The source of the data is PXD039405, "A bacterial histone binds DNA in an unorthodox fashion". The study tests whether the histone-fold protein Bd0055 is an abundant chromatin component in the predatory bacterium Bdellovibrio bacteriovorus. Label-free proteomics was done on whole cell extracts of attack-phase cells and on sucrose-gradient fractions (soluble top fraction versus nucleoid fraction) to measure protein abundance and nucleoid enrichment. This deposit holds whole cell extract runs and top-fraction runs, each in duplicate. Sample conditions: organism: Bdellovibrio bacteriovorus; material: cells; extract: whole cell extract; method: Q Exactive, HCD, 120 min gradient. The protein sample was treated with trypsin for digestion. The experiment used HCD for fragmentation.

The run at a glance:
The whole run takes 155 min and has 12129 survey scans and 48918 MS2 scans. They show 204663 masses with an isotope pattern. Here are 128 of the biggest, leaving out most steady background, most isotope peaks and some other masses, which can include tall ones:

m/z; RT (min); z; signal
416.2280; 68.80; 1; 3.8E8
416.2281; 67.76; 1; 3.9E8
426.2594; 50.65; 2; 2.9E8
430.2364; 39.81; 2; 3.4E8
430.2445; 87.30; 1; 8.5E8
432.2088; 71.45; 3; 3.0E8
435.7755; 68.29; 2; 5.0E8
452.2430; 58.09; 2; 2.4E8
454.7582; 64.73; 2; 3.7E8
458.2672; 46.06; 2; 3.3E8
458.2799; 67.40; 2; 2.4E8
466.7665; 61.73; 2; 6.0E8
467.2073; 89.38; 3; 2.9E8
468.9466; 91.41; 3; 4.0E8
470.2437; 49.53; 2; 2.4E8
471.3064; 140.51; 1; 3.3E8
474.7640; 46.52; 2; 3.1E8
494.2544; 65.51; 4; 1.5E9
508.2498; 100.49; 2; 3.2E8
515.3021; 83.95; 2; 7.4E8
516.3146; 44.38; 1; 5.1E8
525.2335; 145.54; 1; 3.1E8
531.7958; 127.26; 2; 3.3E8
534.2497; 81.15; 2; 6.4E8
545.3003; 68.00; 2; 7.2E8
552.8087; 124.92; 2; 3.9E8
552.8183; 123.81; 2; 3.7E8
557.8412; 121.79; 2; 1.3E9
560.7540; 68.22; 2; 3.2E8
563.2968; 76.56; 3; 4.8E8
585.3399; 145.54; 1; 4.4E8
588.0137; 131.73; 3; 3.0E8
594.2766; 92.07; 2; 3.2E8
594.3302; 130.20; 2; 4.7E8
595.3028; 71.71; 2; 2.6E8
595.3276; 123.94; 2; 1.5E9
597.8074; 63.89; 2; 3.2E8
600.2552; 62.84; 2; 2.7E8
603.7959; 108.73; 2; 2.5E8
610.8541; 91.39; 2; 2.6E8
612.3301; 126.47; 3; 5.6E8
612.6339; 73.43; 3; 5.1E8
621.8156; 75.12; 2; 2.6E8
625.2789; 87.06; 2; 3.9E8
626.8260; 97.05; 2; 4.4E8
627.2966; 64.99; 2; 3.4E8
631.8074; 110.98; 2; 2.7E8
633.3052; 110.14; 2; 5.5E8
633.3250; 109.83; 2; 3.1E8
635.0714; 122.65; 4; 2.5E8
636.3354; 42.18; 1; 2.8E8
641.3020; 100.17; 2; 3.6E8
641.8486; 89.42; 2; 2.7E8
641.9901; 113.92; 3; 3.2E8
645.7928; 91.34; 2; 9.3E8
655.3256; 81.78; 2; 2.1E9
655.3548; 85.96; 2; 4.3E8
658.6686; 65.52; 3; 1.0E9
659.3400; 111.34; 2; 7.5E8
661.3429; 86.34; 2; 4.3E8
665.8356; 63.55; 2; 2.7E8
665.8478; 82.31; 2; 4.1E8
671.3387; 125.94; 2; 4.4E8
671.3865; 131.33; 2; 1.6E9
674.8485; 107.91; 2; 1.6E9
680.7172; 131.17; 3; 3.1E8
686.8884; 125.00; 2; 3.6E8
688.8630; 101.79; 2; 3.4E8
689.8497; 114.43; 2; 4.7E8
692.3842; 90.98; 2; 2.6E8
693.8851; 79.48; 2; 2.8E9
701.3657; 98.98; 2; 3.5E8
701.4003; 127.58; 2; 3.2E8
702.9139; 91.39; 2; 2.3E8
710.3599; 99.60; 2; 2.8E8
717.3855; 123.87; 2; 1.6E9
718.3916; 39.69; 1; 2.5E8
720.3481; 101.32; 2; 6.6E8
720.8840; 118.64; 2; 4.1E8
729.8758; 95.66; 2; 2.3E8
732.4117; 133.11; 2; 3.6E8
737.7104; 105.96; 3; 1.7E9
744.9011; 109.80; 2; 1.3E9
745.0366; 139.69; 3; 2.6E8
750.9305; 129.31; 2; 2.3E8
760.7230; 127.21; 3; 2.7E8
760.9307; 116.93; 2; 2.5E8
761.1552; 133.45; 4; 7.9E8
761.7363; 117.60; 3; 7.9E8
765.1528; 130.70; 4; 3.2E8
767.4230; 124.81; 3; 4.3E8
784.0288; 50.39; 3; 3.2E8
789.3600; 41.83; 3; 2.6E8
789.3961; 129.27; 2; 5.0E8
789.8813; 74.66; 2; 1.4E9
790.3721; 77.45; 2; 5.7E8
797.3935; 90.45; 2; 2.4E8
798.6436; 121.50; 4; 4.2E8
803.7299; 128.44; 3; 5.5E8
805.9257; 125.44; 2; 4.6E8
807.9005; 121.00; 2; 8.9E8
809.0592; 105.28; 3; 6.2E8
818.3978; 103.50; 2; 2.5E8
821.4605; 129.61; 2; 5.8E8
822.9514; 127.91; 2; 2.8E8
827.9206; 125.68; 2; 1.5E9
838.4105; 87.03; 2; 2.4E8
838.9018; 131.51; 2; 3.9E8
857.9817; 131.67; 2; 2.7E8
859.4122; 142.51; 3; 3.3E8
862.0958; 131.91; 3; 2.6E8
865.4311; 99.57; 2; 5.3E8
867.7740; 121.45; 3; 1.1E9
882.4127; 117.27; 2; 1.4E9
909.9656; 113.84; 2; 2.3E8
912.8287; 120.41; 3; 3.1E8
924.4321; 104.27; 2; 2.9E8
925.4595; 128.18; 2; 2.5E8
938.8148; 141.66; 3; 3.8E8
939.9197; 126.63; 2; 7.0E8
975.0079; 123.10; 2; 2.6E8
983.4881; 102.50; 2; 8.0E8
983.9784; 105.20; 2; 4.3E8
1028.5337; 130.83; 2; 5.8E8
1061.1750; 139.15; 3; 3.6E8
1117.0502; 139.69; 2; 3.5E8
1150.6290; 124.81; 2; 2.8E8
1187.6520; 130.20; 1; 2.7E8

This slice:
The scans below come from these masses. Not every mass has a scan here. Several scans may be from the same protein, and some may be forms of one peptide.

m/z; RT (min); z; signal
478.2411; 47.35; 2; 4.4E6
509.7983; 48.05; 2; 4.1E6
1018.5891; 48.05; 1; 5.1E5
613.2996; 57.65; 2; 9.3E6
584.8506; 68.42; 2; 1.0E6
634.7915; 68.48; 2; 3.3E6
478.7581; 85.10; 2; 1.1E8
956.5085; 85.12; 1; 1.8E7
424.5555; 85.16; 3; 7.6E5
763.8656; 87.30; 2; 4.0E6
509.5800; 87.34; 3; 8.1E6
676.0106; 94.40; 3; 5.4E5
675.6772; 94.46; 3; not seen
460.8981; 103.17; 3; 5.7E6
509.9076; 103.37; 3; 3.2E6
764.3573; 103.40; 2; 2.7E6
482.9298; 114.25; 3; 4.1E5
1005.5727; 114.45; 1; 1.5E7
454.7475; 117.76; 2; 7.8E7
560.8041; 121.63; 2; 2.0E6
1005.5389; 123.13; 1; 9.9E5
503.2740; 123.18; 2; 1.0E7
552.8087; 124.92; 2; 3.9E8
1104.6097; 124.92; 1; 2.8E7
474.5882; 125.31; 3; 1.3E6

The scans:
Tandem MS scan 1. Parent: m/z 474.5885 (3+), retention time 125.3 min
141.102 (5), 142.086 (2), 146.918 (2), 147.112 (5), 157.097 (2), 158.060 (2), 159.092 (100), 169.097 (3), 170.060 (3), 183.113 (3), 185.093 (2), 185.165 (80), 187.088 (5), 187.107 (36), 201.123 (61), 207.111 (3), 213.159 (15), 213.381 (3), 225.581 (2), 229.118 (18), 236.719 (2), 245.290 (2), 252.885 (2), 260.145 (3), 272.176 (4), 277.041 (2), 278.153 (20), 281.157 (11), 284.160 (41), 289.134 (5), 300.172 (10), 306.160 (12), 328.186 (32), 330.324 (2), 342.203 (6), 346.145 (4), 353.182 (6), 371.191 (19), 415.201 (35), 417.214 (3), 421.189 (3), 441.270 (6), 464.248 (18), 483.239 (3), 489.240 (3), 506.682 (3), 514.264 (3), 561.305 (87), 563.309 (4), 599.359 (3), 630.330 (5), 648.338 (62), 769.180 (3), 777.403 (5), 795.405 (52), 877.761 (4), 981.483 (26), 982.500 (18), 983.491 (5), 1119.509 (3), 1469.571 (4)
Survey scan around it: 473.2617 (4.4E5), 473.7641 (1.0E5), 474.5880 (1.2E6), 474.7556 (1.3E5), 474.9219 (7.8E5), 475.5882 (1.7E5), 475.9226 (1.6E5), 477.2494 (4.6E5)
Proposed peptides: {"VIDLWFSPK(+58.01)MK": 0.75}
Protein: EF-hand domain-containing protein (Bd2723, Q6MJP7), if the peptide is right
Identified fragments: 147.11: y1, 157.10: int SP-CO, 159.09: Imm-W, 185.09: int SP, 185.17: a2, 201.12: int ID-CO, 213.16: b2, 229.12: int ID, 260.15: y2-H2O, 272.18: int LW-CO, 278.15: y2, 281.16: y4^2+, 284.16: int PK(+58.01), 300.17: int LW, 328.19: b3, 342.20: int IDL, 353.18: int SPK(+58.01)-H2O, 371.19: int SPK(+58.01), 415.20: int PK(+58.01)M, 421.19: int WFS, 441.27: b4, 464.25: y3, 561.31: y4, 630.33: y5-H2O, 648.34: y5, 795.41: y6, 981.48: y7

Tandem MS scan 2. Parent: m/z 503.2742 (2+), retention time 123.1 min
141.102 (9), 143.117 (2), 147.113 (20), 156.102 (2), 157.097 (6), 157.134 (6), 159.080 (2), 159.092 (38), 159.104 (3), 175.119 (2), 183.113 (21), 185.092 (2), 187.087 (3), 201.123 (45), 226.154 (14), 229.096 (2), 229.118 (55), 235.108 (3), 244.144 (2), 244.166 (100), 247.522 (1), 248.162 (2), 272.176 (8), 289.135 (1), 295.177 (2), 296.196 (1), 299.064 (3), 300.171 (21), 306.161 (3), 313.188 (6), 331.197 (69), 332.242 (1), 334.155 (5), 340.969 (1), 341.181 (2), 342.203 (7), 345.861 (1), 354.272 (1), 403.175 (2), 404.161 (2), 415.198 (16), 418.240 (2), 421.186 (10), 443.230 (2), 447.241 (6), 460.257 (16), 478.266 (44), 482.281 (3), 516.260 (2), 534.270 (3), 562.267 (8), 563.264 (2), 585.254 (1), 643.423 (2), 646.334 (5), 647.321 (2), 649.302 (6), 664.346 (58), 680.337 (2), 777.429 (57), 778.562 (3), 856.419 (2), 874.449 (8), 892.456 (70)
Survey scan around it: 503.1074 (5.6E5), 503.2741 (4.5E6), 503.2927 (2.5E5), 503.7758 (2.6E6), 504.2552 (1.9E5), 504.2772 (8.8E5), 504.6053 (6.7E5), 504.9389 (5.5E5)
Proposed peptides: {"IDLWFSPK": 0.99}
Protein: EF-hand domain-containing protein (Bd2723, Q6MJP7)
Identified fragments: 147.11: y1, 157.10: int SP-CO, 159.09: Imm-W, 185.09: int SP, 201.12: a2, 226.15: y2-H2O, 229.12: b2, 235.11: int FS, 244.17: y2, 272.18: int LW-CO, 300.17: int LW, 306.16: int WF-CO, 313.19: y3-H2O, 331.20: y3, 334.16: int WF, 342.20: b3, 403.18: int WFS-H2O, 415.20: int DLW, 421.19: int WFS, 447.24: int LWF, 460.26: y4-H2O, 478.27: y4, 534.27: int LWFS, 562.27: int DLWF, 646.33: y5-H2O, 647.32: y5-NH3, 664.35: y5, 777.43: y6, 874.45: y7-H2O, 892.46: y7

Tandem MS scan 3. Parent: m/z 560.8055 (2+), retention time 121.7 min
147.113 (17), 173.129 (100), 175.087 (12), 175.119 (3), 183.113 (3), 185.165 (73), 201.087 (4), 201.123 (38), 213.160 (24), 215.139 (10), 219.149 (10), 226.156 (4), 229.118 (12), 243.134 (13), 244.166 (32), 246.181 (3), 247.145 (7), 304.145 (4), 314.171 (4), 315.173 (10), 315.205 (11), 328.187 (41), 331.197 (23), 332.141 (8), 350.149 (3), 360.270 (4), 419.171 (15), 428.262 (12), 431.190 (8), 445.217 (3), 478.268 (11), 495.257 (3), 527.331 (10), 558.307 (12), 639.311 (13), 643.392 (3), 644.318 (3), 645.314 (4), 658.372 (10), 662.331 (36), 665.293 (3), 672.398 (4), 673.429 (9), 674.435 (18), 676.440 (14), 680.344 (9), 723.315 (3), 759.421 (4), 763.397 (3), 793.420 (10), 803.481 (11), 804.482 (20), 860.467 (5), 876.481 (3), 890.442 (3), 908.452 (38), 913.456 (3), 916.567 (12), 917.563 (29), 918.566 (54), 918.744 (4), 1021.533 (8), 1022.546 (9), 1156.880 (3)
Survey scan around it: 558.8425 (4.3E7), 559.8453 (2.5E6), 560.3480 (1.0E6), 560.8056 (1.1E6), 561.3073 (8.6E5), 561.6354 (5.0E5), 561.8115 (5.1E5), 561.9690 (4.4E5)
Relative to scan 2, this peptide measures about 115.06 Da heavier. The peaks in common include that scan's y1, y2, y3 and y4.
Proposed peptides: {"VIDLW(+15.99)FSPK": 0.90}
Protein: EF-hand domain-containing protein (Bd2723, Q6MJP7)
Identified fragments: 147.11: y1, 185.17: a2, 213.16: b2, 226.16: y2-H2O, 244.17: y2, 314.17: y3-NH3, 328.19: b3, 331.20: y3, 431.19: int DLW(+15.99), 478.27: y4, 662.33: y5-H2O, 680.34: y5, 793.42: y6, 890.44: y7-H2O, 908.45: y7, 1021.53: y8

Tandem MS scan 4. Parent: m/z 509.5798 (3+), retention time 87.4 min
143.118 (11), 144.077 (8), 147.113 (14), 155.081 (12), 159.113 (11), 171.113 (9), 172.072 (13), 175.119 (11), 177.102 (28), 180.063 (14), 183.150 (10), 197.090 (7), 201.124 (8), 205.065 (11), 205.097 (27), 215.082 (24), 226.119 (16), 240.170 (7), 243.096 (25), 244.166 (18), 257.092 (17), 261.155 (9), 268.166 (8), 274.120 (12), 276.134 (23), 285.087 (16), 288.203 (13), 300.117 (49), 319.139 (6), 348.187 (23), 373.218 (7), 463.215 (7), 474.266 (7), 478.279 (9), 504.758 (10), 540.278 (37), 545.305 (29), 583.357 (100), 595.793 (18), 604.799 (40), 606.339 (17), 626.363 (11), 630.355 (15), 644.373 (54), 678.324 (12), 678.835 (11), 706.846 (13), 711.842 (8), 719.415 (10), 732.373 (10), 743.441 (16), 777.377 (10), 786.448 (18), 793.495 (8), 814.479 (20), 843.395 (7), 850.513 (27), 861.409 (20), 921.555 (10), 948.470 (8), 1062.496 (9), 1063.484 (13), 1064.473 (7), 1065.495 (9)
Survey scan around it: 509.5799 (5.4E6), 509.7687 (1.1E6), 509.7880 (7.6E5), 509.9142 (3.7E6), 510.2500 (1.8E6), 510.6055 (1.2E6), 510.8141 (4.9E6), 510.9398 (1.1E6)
Proposed peptides: {"NGFEALREFDSNK": 0.99}
Protein: EF-hand domain-containing protein (Bd2723, Q6MJP7)
Identified fragments: 144.08: a2, 147.11: y1, 172.07: b2, 261.16: y2, 319.14: b3, 348.19: y3, 463.22: y4, 504.76: y8^2+, 540.28: y9^2+, 595.79: y10-H2O^2+, 604.80: y10^2+, 706.85: y12^2+
Likely co-fragmented peptide: GFAVVAEAVR (2+), giving 175.12: y1, 205.10: b2, 276.13: b3, 474.27: y4, 545.31: b6, 644.37: y6, 743.44: y7, 814.48: y8

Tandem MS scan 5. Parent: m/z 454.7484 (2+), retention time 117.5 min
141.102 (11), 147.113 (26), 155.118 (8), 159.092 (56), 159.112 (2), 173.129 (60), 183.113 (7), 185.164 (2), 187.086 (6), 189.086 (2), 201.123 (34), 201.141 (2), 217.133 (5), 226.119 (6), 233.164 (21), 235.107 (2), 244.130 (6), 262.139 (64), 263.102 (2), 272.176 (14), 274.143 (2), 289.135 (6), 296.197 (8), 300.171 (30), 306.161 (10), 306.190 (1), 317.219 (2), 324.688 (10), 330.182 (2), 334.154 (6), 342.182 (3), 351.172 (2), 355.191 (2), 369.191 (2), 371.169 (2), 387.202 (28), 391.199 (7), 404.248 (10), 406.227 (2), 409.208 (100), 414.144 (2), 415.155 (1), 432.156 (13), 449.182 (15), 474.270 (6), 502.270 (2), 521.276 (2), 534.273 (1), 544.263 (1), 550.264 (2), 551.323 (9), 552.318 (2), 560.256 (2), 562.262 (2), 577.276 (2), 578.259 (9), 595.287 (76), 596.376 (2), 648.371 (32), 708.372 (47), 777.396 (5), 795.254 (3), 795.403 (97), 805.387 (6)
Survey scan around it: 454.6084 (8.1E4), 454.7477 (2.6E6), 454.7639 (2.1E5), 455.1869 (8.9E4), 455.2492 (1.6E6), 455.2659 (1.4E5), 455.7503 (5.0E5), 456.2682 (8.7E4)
Proposed peptides: {"LSLWFDK": 0.99}
Protein: EF-hand domain-containing protein (Bd2723, Q6MJP7)
Identified fragments: 147.11: y1, 159.09: Imm-W, 173.13: a2, 183.11: b2-H2O, 201.12: b2, 235.11: int FD-CO, 244.13: y2-H2O, 262.14: y2, 263.10: int FD, 272.18: int LW-CO, 296.20: b3-H2O, 300.17: int LW, 306.16: int WF-CO, 334.15: int WF, 369.19: int SLW-H2O, 387.20: int SLW, 391.20: y3-H2O, 409.21: y3, 449.18: int WFD, 534.27: int SLWF, 562.26: int LWFD, 577.28: y4-H2O, 578.26: y4-NH3, 595.29: y4, 708.37: y5, 777.40: y6-H2O, 795.40: y6

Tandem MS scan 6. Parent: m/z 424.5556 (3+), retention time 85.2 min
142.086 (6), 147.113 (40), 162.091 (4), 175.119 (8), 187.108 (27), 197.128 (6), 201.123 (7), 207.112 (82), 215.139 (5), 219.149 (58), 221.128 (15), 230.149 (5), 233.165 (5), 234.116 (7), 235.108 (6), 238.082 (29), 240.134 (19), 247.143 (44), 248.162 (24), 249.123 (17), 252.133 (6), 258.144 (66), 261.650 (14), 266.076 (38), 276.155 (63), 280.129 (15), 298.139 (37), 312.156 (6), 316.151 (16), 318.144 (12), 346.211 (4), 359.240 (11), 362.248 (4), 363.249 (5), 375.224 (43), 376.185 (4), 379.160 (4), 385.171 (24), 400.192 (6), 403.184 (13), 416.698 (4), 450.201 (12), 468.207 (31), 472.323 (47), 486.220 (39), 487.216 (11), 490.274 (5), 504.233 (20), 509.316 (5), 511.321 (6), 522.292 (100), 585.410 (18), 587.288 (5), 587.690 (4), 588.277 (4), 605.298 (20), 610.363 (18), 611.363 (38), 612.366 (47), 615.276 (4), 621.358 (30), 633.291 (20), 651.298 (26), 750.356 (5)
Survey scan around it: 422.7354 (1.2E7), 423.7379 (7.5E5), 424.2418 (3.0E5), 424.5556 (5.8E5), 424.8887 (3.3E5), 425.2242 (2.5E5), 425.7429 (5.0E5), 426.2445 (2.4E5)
Proposed peptides: {"EK(+58.01)STFVFVEK": 0.75}
Protein: EF-hand domain-containing protein (Bd2723, Q6MJP7), if the peptide is right
Identified fragments: 147.11: y1, 219.15: int FV-CO, 221.13: int TF-CO, 247.14: int FV, 249.12: int TF, 258.14: y2-H2O, 261.65: y4^2+, 276.16: y2, 298.14: b2-H2O, 316.15: b2, 346.21: int VFV, 375.22: y3, 376.19: int FVE, 385.17: b3-H2O, 403.18: b3, 486.22: b4-H2O, 504.23: b4, 522.29: y4, 621.36: y5, 633.29: b5-H2O, 651.30: b5

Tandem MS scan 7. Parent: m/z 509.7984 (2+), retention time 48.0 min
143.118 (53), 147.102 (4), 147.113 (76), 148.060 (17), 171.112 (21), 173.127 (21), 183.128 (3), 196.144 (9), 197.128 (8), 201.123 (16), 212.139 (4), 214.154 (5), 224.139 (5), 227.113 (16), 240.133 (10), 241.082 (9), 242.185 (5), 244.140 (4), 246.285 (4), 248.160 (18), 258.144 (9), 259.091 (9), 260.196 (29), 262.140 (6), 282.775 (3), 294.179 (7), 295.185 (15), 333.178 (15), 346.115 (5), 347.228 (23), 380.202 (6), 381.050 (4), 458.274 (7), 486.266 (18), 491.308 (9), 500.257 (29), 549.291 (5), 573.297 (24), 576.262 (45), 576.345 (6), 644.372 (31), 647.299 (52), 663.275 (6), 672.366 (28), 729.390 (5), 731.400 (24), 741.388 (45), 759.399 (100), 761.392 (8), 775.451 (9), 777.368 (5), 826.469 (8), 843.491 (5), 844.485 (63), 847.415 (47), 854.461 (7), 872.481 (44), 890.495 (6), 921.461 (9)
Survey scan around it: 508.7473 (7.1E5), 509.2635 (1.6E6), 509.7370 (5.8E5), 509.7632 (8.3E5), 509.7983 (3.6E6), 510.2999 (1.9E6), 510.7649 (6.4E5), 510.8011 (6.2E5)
Proposed peptides: {"SRIESVSLK": 0.99}
Protein: EF-hand domain-containing protein (Bd2723, Q6MJP7)
Identified fragments: 147.11: y1, 173.13: int SL-CO, 201.12: int SL, 227.11: b2-NH3, 242.19: y2-H2O, 244.14: b2, 260.20: y2, 347.23: y3, 380.20: b7^2+, 458.27: a4, 486.27: b4, 573.30: b5, 644.37: a6, 672.37: b6, 731.40: a7, 741.39: b7-H2O, 759.40: b7, 775.45: y7, 844.49: a8, 872.48: b8

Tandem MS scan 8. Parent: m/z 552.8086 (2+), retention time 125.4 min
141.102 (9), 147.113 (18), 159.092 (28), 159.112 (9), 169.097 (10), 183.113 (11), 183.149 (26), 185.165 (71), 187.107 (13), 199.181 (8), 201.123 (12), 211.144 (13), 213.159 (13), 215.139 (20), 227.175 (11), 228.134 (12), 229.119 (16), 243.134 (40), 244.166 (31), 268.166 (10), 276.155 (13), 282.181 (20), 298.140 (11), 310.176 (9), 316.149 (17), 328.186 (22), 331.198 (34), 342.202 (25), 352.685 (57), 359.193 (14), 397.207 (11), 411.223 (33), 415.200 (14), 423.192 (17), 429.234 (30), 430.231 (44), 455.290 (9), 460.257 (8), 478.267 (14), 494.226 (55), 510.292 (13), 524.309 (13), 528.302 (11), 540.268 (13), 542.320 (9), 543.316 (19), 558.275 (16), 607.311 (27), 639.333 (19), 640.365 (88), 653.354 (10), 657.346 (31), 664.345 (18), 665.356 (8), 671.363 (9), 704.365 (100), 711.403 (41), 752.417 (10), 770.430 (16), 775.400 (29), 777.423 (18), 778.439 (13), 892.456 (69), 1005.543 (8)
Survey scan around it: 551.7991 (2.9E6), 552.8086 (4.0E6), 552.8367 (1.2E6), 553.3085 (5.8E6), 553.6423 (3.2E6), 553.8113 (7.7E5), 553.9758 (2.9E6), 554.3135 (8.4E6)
Relative to scan 3, the neutral mass is about 15.99 Da lighter. The peaks in common include scan 3's b2, b3, y1, y2, y3 and y4. Moved by the same mass: that scan's y5 to 664.35, y6 to 777.42, y7 to 892.46, y8 to 1005.54.
Proposed peptides: {"VIDLWFSPK": 0.99}
Protein: EF-hand domain-containing protein (Bd2723, Q6MJP7)
Identified fragments: 147.11: y1, 159.09: Imm-W, 185.17: a2, 213.16: b2, 244.17: y2, 310.18: b3-H2O, 328.19: b3, 331.20: y3, 415.20: int DLW, 460.26: y4-H2O, 478.27: y4, 664.35: y5, 777.42: y6, 892.46: y7, 1005.54: y8
Likely co-fragmented peptide: IEVSVELIAPIAM(+15.99)EK (3+), giving 243.13: b2, 276.16: y2, 342.20: b3, 423.19: y3, 429.23: b4, 494.23: y4, 528.30: b5, 607.31: y5, 657.35: b6, 704.37: y6, 770.43: b7, 775.40: y7

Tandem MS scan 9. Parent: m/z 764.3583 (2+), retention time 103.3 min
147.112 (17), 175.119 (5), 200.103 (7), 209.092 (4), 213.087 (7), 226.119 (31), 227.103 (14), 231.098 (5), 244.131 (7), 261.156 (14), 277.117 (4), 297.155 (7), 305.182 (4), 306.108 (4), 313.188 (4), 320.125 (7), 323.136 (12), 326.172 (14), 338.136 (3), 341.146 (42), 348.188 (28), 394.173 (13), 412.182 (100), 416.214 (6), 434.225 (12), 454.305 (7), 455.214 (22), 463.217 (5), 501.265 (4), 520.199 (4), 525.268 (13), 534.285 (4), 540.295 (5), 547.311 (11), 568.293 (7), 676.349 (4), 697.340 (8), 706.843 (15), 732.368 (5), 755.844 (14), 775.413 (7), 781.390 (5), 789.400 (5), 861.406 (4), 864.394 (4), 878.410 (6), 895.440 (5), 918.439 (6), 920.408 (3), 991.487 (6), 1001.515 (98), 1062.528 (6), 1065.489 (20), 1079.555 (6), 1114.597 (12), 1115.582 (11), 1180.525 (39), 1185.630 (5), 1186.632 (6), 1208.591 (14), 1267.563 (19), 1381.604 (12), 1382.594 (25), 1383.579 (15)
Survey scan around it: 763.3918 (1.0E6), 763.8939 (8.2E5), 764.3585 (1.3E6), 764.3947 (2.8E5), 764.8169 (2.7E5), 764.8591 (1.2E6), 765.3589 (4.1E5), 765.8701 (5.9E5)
Compared with scan 4, the neutral mass is about 0.98 Da heavier. The peaks in common include that scan's y1, y2, y3, y4 and y12^2+. Moved by the same mass: scan 4's b3 to 320.13.
Proposed peptides: {"N(+0.98)GFEALREFDSNK": 0.99}
Protein: EF-hand domain-containing protein (Bd2723, Q6MJP7)
Identified fragments: 147.11: y1, 244.13: y2-NH3, 261.16: y2, 320.13: b3, 348.19: y3, 463.22: y4, 520.20: b5, 706.84: y12^2+, 755.84: p-NH3^2+, 789.40: b7, 878.41: y7-NH3, 895.44: y7, 918.44: b8, 991.49: y8-NH3, 1062.53: y9-NH3, 1065.49: b9, 1079.56: y9, 1180.53: b10, 1208.59: y10, 1267.56: b11, 1381.60: b12

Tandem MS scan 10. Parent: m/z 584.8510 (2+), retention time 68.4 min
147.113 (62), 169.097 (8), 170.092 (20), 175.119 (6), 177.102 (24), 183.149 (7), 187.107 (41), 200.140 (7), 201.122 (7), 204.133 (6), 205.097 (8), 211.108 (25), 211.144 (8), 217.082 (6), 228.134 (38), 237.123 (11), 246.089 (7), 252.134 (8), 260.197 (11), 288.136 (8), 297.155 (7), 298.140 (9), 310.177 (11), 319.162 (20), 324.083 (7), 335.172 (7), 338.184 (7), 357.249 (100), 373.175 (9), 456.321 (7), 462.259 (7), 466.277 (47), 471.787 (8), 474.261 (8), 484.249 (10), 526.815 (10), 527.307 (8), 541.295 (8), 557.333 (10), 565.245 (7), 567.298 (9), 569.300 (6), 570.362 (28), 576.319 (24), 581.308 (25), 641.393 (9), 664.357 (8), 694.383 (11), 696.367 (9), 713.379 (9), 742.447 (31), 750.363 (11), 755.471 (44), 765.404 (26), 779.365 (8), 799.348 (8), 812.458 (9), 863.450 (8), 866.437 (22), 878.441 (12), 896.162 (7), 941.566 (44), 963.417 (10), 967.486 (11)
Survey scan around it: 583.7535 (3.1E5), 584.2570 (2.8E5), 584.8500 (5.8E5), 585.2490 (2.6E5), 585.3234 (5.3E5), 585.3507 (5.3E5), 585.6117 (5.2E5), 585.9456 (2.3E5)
Proposed peptides: {"VQK(+58.01)GELVPLK": 0.75}
Protein: EF-hand domain-containing protein (Bd2723, Q6MJP7), if the peptide is right
Identified fragments: 147.11: y1, 200.14: a2, 211.11: b2-NH3, 228.13: b2, 260.20: y2, 357.25: y3, 456.32: y4, 713.38: b6, 755.47: y7, 812.46: b7, 941.57: y8

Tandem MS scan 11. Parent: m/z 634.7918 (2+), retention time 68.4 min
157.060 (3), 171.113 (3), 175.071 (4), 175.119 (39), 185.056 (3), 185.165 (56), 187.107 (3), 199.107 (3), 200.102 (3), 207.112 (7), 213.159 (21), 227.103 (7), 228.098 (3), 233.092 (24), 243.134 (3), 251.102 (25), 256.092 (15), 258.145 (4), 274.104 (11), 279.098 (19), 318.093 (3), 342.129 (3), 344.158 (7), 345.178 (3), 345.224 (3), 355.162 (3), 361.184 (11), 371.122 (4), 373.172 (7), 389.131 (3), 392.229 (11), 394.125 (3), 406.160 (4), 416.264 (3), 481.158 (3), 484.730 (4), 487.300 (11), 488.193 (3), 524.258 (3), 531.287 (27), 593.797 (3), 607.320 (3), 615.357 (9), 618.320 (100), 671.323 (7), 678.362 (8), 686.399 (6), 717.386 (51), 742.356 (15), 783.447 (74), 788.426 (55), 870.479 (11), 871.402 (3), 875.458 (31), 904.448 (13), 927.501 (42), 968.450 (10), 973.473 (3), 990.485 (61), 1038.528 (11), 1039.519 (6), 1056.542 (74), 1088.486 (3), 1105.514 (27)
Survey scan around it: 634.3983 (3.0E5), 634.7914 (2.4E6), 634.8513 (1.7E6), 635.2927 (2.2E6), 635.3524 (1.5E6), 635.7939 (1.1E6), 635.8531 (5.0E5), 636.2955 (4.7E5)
Proposed peptides: {"YDDSAVSGIADR": 0.99}
Protein: EF-hand domain-containing protein (Bd2723, Q6MJP7)
Identified fragments: 171.11: int AV, 175.12: y1, 187.11: int VS, 251.10: a2, 256.09: int DSA-H2O, 258.15: int SAV, 274.10: int DSA, 279.10: b2, 318.09: int DDS, 344.16: y3-NH3, 345.18: int SAVS, 361.18: y3, 373.17: int DSAV, 389.13: int DDSA, 394.13: b3, 481.16: b4, 531.29: y5, 618.32: y6, 717.39: y7, 788.43: y8, 875.46: y9, 990.49: y10, 1088.49: y11-NH3, 1105.51: y11
Likely co-fragmented peptide: VIEGSPAQAAGLR (2+), giving 213.16: b2, 345.22: y3, 416.26: y4, 487.30: y5, 615.36: y6, 686.40: y7, 783.45: y8, 870.48: y9, 927.50: y10, 1056.54: y11

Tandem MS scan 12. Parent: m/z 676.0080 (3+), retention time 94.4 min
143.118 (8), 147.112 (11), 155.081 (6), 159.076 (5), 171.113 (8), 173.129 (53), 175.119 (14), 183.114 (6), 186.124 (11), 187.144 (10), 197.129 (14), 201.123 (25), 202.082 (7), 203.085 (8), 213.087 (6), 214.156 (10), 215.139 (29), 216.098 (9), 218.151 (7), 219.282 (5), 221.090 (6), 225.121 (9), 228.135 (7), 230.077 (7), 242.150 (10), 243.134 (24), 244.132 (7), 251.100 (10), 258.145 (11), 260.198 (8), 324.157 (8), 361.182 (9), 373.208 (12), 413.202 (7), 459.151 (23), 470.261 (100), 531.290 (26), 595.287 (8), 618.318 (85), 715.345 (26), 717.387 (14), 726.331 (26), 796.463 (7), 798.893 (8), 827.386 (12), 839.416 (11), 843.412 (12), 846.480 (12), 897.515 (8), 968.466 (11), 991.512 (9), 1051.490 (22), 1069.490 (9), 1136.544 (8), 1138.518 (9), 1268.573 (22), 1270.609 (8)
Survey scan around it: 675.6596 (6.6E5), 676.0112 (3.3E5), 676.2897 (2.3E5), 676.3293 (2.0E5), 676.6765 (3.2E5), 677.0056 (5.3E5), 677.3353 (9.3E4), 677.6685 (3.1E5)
Proposed peptides: {"IESVSLKYDDSAVSGIADR with an M+1 precursor": 0.90}
Protein: EF-hand domain-containing protein (Bd2723, Q6MJP7)
Identified fragments: 175.12: y1, 215.14: a2, 225.12: b2-H2O, 242.15: int GIA, 243.13: b2, 258.15: int SAV, 361.18: y3, 531.29: y5, 618.32: y6, 717.39: y7, 798.89: y15^2+, 839.42: y16-H2O^2+, 1268.57: y12

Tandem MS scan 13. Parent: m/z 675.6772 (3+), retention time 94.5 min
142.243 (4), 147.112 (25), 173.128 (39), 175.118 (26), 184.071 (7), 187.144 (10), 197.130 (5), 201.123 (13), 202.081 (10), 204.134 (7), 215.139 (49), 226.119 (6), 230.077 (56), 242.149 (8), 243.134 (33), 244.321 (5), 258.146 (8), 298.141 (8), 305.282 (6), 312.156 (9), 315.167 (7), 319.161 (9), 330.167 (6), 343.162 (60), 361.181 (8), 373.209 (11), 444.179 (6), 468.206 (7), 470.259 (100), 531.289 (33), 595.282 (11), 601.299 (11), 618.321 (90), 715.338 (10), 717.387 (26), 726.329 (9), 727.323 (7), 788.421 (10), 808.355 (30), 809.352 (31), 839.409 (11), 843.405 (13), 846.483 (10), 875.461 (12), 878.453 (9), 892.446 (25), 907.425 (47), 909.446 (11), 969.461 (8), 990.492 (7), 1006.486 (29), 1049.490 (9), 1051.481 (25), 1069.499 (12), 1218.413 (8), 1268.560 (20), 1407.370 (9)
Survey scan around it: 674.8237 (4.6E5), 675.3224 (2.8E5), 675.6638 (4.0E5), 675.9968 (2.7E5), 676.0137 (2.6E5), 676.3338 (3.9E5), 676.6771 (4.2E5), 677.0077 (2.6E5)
Compared with scan 11, the neutral mass is about 756.44 Da heavier. Recurring here: scan 11's y1, y3, y5, y6, y7, y8, y9 and y10.
Proposed peptides: {"IESVSLKYDDSAVSGIADR": 0.99}
Protein: EF-hand domain-containing protein (Bd2723, Q6MJP7)
Identified fragments: 175.12: y1, 215.14: a2, 242.15: int GIA, 243.13: b2, 258.15: int SAV, 312.16: b3-H2O, 315.17: int AVSG, 330.17: b3, 361.18: y3, 531.29: y5, 601.30: y6-NH3, 618.32: y6, 717.39: y7, 788.42: y8, 875.46: y9, 990.49: y10, 1268.56: y12

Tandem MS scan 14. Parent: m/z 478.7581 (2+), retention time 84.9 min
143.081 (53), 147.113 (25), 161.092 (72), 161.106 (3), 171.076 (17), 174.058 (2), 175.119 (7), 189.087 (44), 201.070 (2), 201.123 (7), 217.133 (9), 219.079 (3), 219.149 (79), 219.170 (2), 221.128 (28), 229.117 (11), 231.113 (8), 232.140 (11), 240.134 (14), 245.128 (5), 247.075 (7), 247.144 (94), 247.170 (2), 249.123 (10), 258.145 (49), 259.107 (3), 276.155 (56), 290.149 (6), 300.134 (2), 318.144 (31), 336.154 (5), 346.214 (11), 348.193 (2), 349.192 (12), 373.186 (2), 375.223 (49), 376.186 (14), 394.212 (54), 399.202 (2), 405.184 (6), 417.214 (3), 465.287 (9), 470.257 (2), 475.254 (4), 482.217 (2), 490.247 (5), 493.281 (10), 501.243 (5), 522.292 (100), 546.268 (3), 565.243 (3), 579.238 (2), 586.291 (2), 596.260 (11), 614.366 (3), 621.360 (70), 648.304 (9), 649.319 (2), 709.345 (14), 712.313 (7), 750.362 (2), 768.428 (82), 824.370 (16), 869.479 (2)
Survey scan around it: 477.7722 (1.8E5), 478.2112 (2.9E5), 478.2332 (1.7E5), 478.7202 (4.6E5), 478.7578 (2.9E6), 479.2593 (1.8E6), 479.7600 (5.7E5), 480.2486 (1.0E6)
Proposed peptides: {"STFVFVEK": 0.99}
Protein: EF-hand domain-containing protein (Bd2723, Q6MJP7)
Identified fragments: 147.11: y1, 161.09: a2, 171.08: b2-H2O, 189.09: b2, 201.12: int VE-CO, 219.15: int FV-CO, 221.13: int TF-CO, 229.12: int VE, 231.11: int TF-H2O, 247.14: int FV, 249.12: int TF, 258.15: y2-H2O, 276.16: y2, 318.14: b3-H2O, 336.15: b3, 346.21: int VFV, 348.19: int TFV, 375.22: y3, 376.19: int FVE, 394.21: int FVF, 417.21: b4-H2O, 475.25: int VFVE, 493.28: int FVFV, 522.29: y4, 621.36: y5, 768.43: y6, 869.48: y7

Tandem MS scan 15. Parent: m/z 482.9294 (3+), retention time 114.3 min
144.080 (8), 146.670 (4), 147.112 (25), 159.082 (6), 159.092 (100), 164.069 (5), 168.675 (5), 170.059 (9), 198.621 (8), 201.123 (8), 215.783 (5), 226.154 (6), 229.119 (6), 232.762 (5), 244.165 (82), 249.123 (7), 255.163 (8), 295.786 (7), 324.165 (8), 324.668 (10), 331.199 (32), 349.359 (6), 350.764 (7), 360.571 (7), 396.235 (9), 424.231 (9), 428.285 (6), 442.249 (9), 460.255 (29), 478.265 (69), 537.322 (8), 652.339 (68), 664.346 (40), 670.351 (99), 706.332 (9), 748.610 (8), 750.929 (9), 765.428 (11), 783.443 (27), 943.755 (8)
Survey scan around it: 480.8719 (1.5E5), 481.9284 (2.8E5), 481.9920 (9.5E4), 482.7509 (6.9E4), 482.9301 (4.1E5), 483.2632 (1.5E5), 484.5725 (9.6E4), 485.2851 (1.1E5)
Compared with scan 8, the neutral mass is about 342.16 Da heavier. Recurring here: scan 8's y1, y2, y3, y4 and y5. Moved by the same mass: scan 8's b3 to 670.35 (b6 here).
Proposed peptides: {"EGRVIDLWFSPK": 0.99}
Protein: EF-hand domain-containing protein (Bd2723, Q6MJP7)
Identified fragments: 147.11: y1, 159.09: Imm-W, 201.12: int ID-CO, 226.15: y2-H2O, 229.12: int ID, 244.17: y2, 324.17: y5-NH3^2+, 331.20: y3, 424.23: b4-H2O, 442.25: b4, 460.26: y4-H2O, 478.27: y4, 537.32: b5-H2O, 652.34: b6-H2O, 664.35: y5, 670.35: b6, 765.43: b7-H2O, 783.44: b7

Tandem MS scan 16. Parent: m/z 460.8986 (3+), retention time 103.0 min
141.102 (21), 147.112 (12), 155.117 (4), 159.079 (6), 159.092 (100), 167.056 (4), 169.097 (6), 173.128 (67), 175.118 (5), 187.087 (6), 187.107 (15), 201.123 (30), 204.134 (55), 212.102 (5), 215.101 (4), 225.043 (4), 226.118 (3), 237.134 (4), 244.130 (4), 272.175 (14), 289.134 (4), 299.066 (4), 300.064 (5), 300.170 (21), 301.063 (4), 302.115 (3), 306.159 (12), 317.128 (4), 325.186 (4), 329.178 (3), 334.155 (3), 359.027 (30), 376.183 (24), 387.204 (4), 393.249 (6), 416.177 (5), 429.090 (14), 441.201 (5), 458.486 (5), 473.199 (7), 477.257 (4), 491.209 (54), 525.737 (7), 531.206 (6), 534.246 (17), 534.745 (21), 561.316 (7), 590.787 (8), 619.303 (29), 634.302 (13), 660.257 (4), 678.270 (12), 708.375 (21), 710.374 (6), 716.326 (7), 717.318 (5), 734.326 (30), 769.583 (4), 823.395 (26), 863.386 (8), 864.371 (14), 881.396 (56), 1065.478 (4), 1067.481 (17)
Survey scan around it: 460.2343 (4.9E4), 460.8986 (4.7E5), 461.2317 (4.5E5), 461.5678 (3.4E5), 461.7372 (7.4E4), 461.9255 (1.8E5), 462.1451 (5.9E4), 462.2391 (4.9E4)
Relative to scan 5, this peptide measures about 472.19 Da heavier. The peaks in common include that scan's b2 and y1. Shifted by that mass: that scan's y2 to 734.33 (y7 here), y3 to 881.40 (y8 here), y4 to 1067.48 (y9 here).
Proposed peptides: {"LSLWFDKN(+0.98)GDGK": 0.99}
Protein: EF-hand domain-containing protein (Bd2723, Q6MJP7)
Identified fragments: 147.11: y1, 159.09: Imm-W, 173.13: a2, 187.11: y2-NH3, 201.12: b2, 204.13: y2, 244.13: int DK, 272.18: int LW-CO, 300.17: int LW, 306.16: int WF-CO, 334.16: int WF, 376.18: y4, 387.20: int SLW, 416.18: int DKN(+0.98)G, 441.20: y8^2+, 473.20: y5-H2O, 491.21: y5, 525.74: y9-NH3^2+, 534.25: y9^2+, 534.75: y9^2+ isotope, 590.79: y10^2+, 619.30: y6, 634.30: y11^2+, 716.33: y7-H2O, 734.33: y7, 863.39: y8-H2O, 864.37: y8-NH3, 881.40: y8, 1067.48: y9

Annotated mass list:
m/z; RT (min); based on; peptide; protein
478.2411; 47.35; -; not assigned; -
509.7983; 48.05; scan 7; SRIESVSLK; EF-hand domain-containing protein (Q6MJP7)
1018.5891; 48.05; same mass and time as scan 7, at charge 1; SRIESVSLK; EF-hand domain-containing protein (Q6MJP7)
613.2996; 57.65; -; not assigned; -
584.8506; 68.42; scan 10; VQK(+58.01)GELVPLK (uncertain); EF-hand domain-containing protein (Q6MJP7), if the peptide is right
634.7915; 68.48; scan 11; YDDSAVSGIADR; EF-hand domain-containing protein (Q6MJP7)
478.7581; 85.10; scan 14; STFVFVEK; EF-hand domain-containing protein (Q6MJP7)
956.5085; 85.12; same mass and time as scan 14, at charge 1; STFVFVEK; EF-hand domain-containing protein (Q6MJP7)
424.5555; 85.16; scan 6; EK(+58.01)STFVFVEK (uncertain); EF-hand domain-containing protein (Q6MJP7), if the peptide is right
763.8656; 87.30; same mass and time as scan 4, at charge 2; NGFEALREFDSNK; EF-hand domain-containing protein (Q6MJP7)
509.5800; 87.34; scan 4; NGFEALREFDSNK; EF-hand domain-containing protein (Q6MJP7)
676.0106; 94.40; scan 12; IESVSLKYDDSAVSGIADR with an M+1 precursor; EF-hand domain-containing protein (Q6MJP7)
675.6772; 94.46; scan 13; IESVSLKYDDSAVSGIADR; EF-hand domain-containing protein (Q6MJP7)
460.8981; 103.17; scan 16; LSLWFDKN(+0.98)GDGK; EF-hand domain-containing protein (Q6MJP7)
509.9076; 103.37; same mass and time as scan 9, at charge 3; N(+0.98)GFEALREFDSNK; EF-hand domain-containing protein (Q6MJP7)
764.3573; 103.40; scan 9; N(+0.98)GFEALREFDSNK; EF-hand domain-containing protein (Q6MJP7)
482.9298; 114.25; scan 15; EGRVIDLWFSPK; EF-hand domain-containing protein (Q6MJP7)
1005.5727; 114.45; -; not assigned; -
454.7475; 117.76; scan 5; LSLWFDK; EF-hand domain-containing protein (Q6MJP7)
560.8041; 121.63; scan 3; VIDLW(+15.99)FSPK; EF-hand domain-containing protein (Q6MJP7)
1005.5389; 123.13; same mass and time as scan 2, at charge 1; IDLWFSPK; EF-hand domain-containing protein (Q6MJP7)
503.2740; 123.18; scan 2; IDLWFSPK; EF-hand domain-containing protein (Q6MJP7)
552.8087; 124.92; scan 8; VIDLWFSPK; EF-hand domain-containing protein (Q6MJP7)
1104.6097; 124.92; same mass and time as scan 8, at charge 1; VIDLWFSPK; EF-hand domain-containing protein (Q6MJP7)
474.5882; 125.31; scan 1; VIDLWFSPK(+58.01)MK (uncertain); EF-hand domain-containing protein (Q6MJP7), if the peptide is right

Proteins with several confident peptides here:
- Scans 2, 3, 4, 5, 7, 8, 9, 11, 12, 13, 14, 15 and 16: 10 peptides of EF-hand domain-containing protein (Bd2723, Q6MJP7). These scans cover residues 284-296, 310-321, 332-352, 359-366 and 371-382 of its 384 residues. Scans 1, 6 and 10 may belong here too.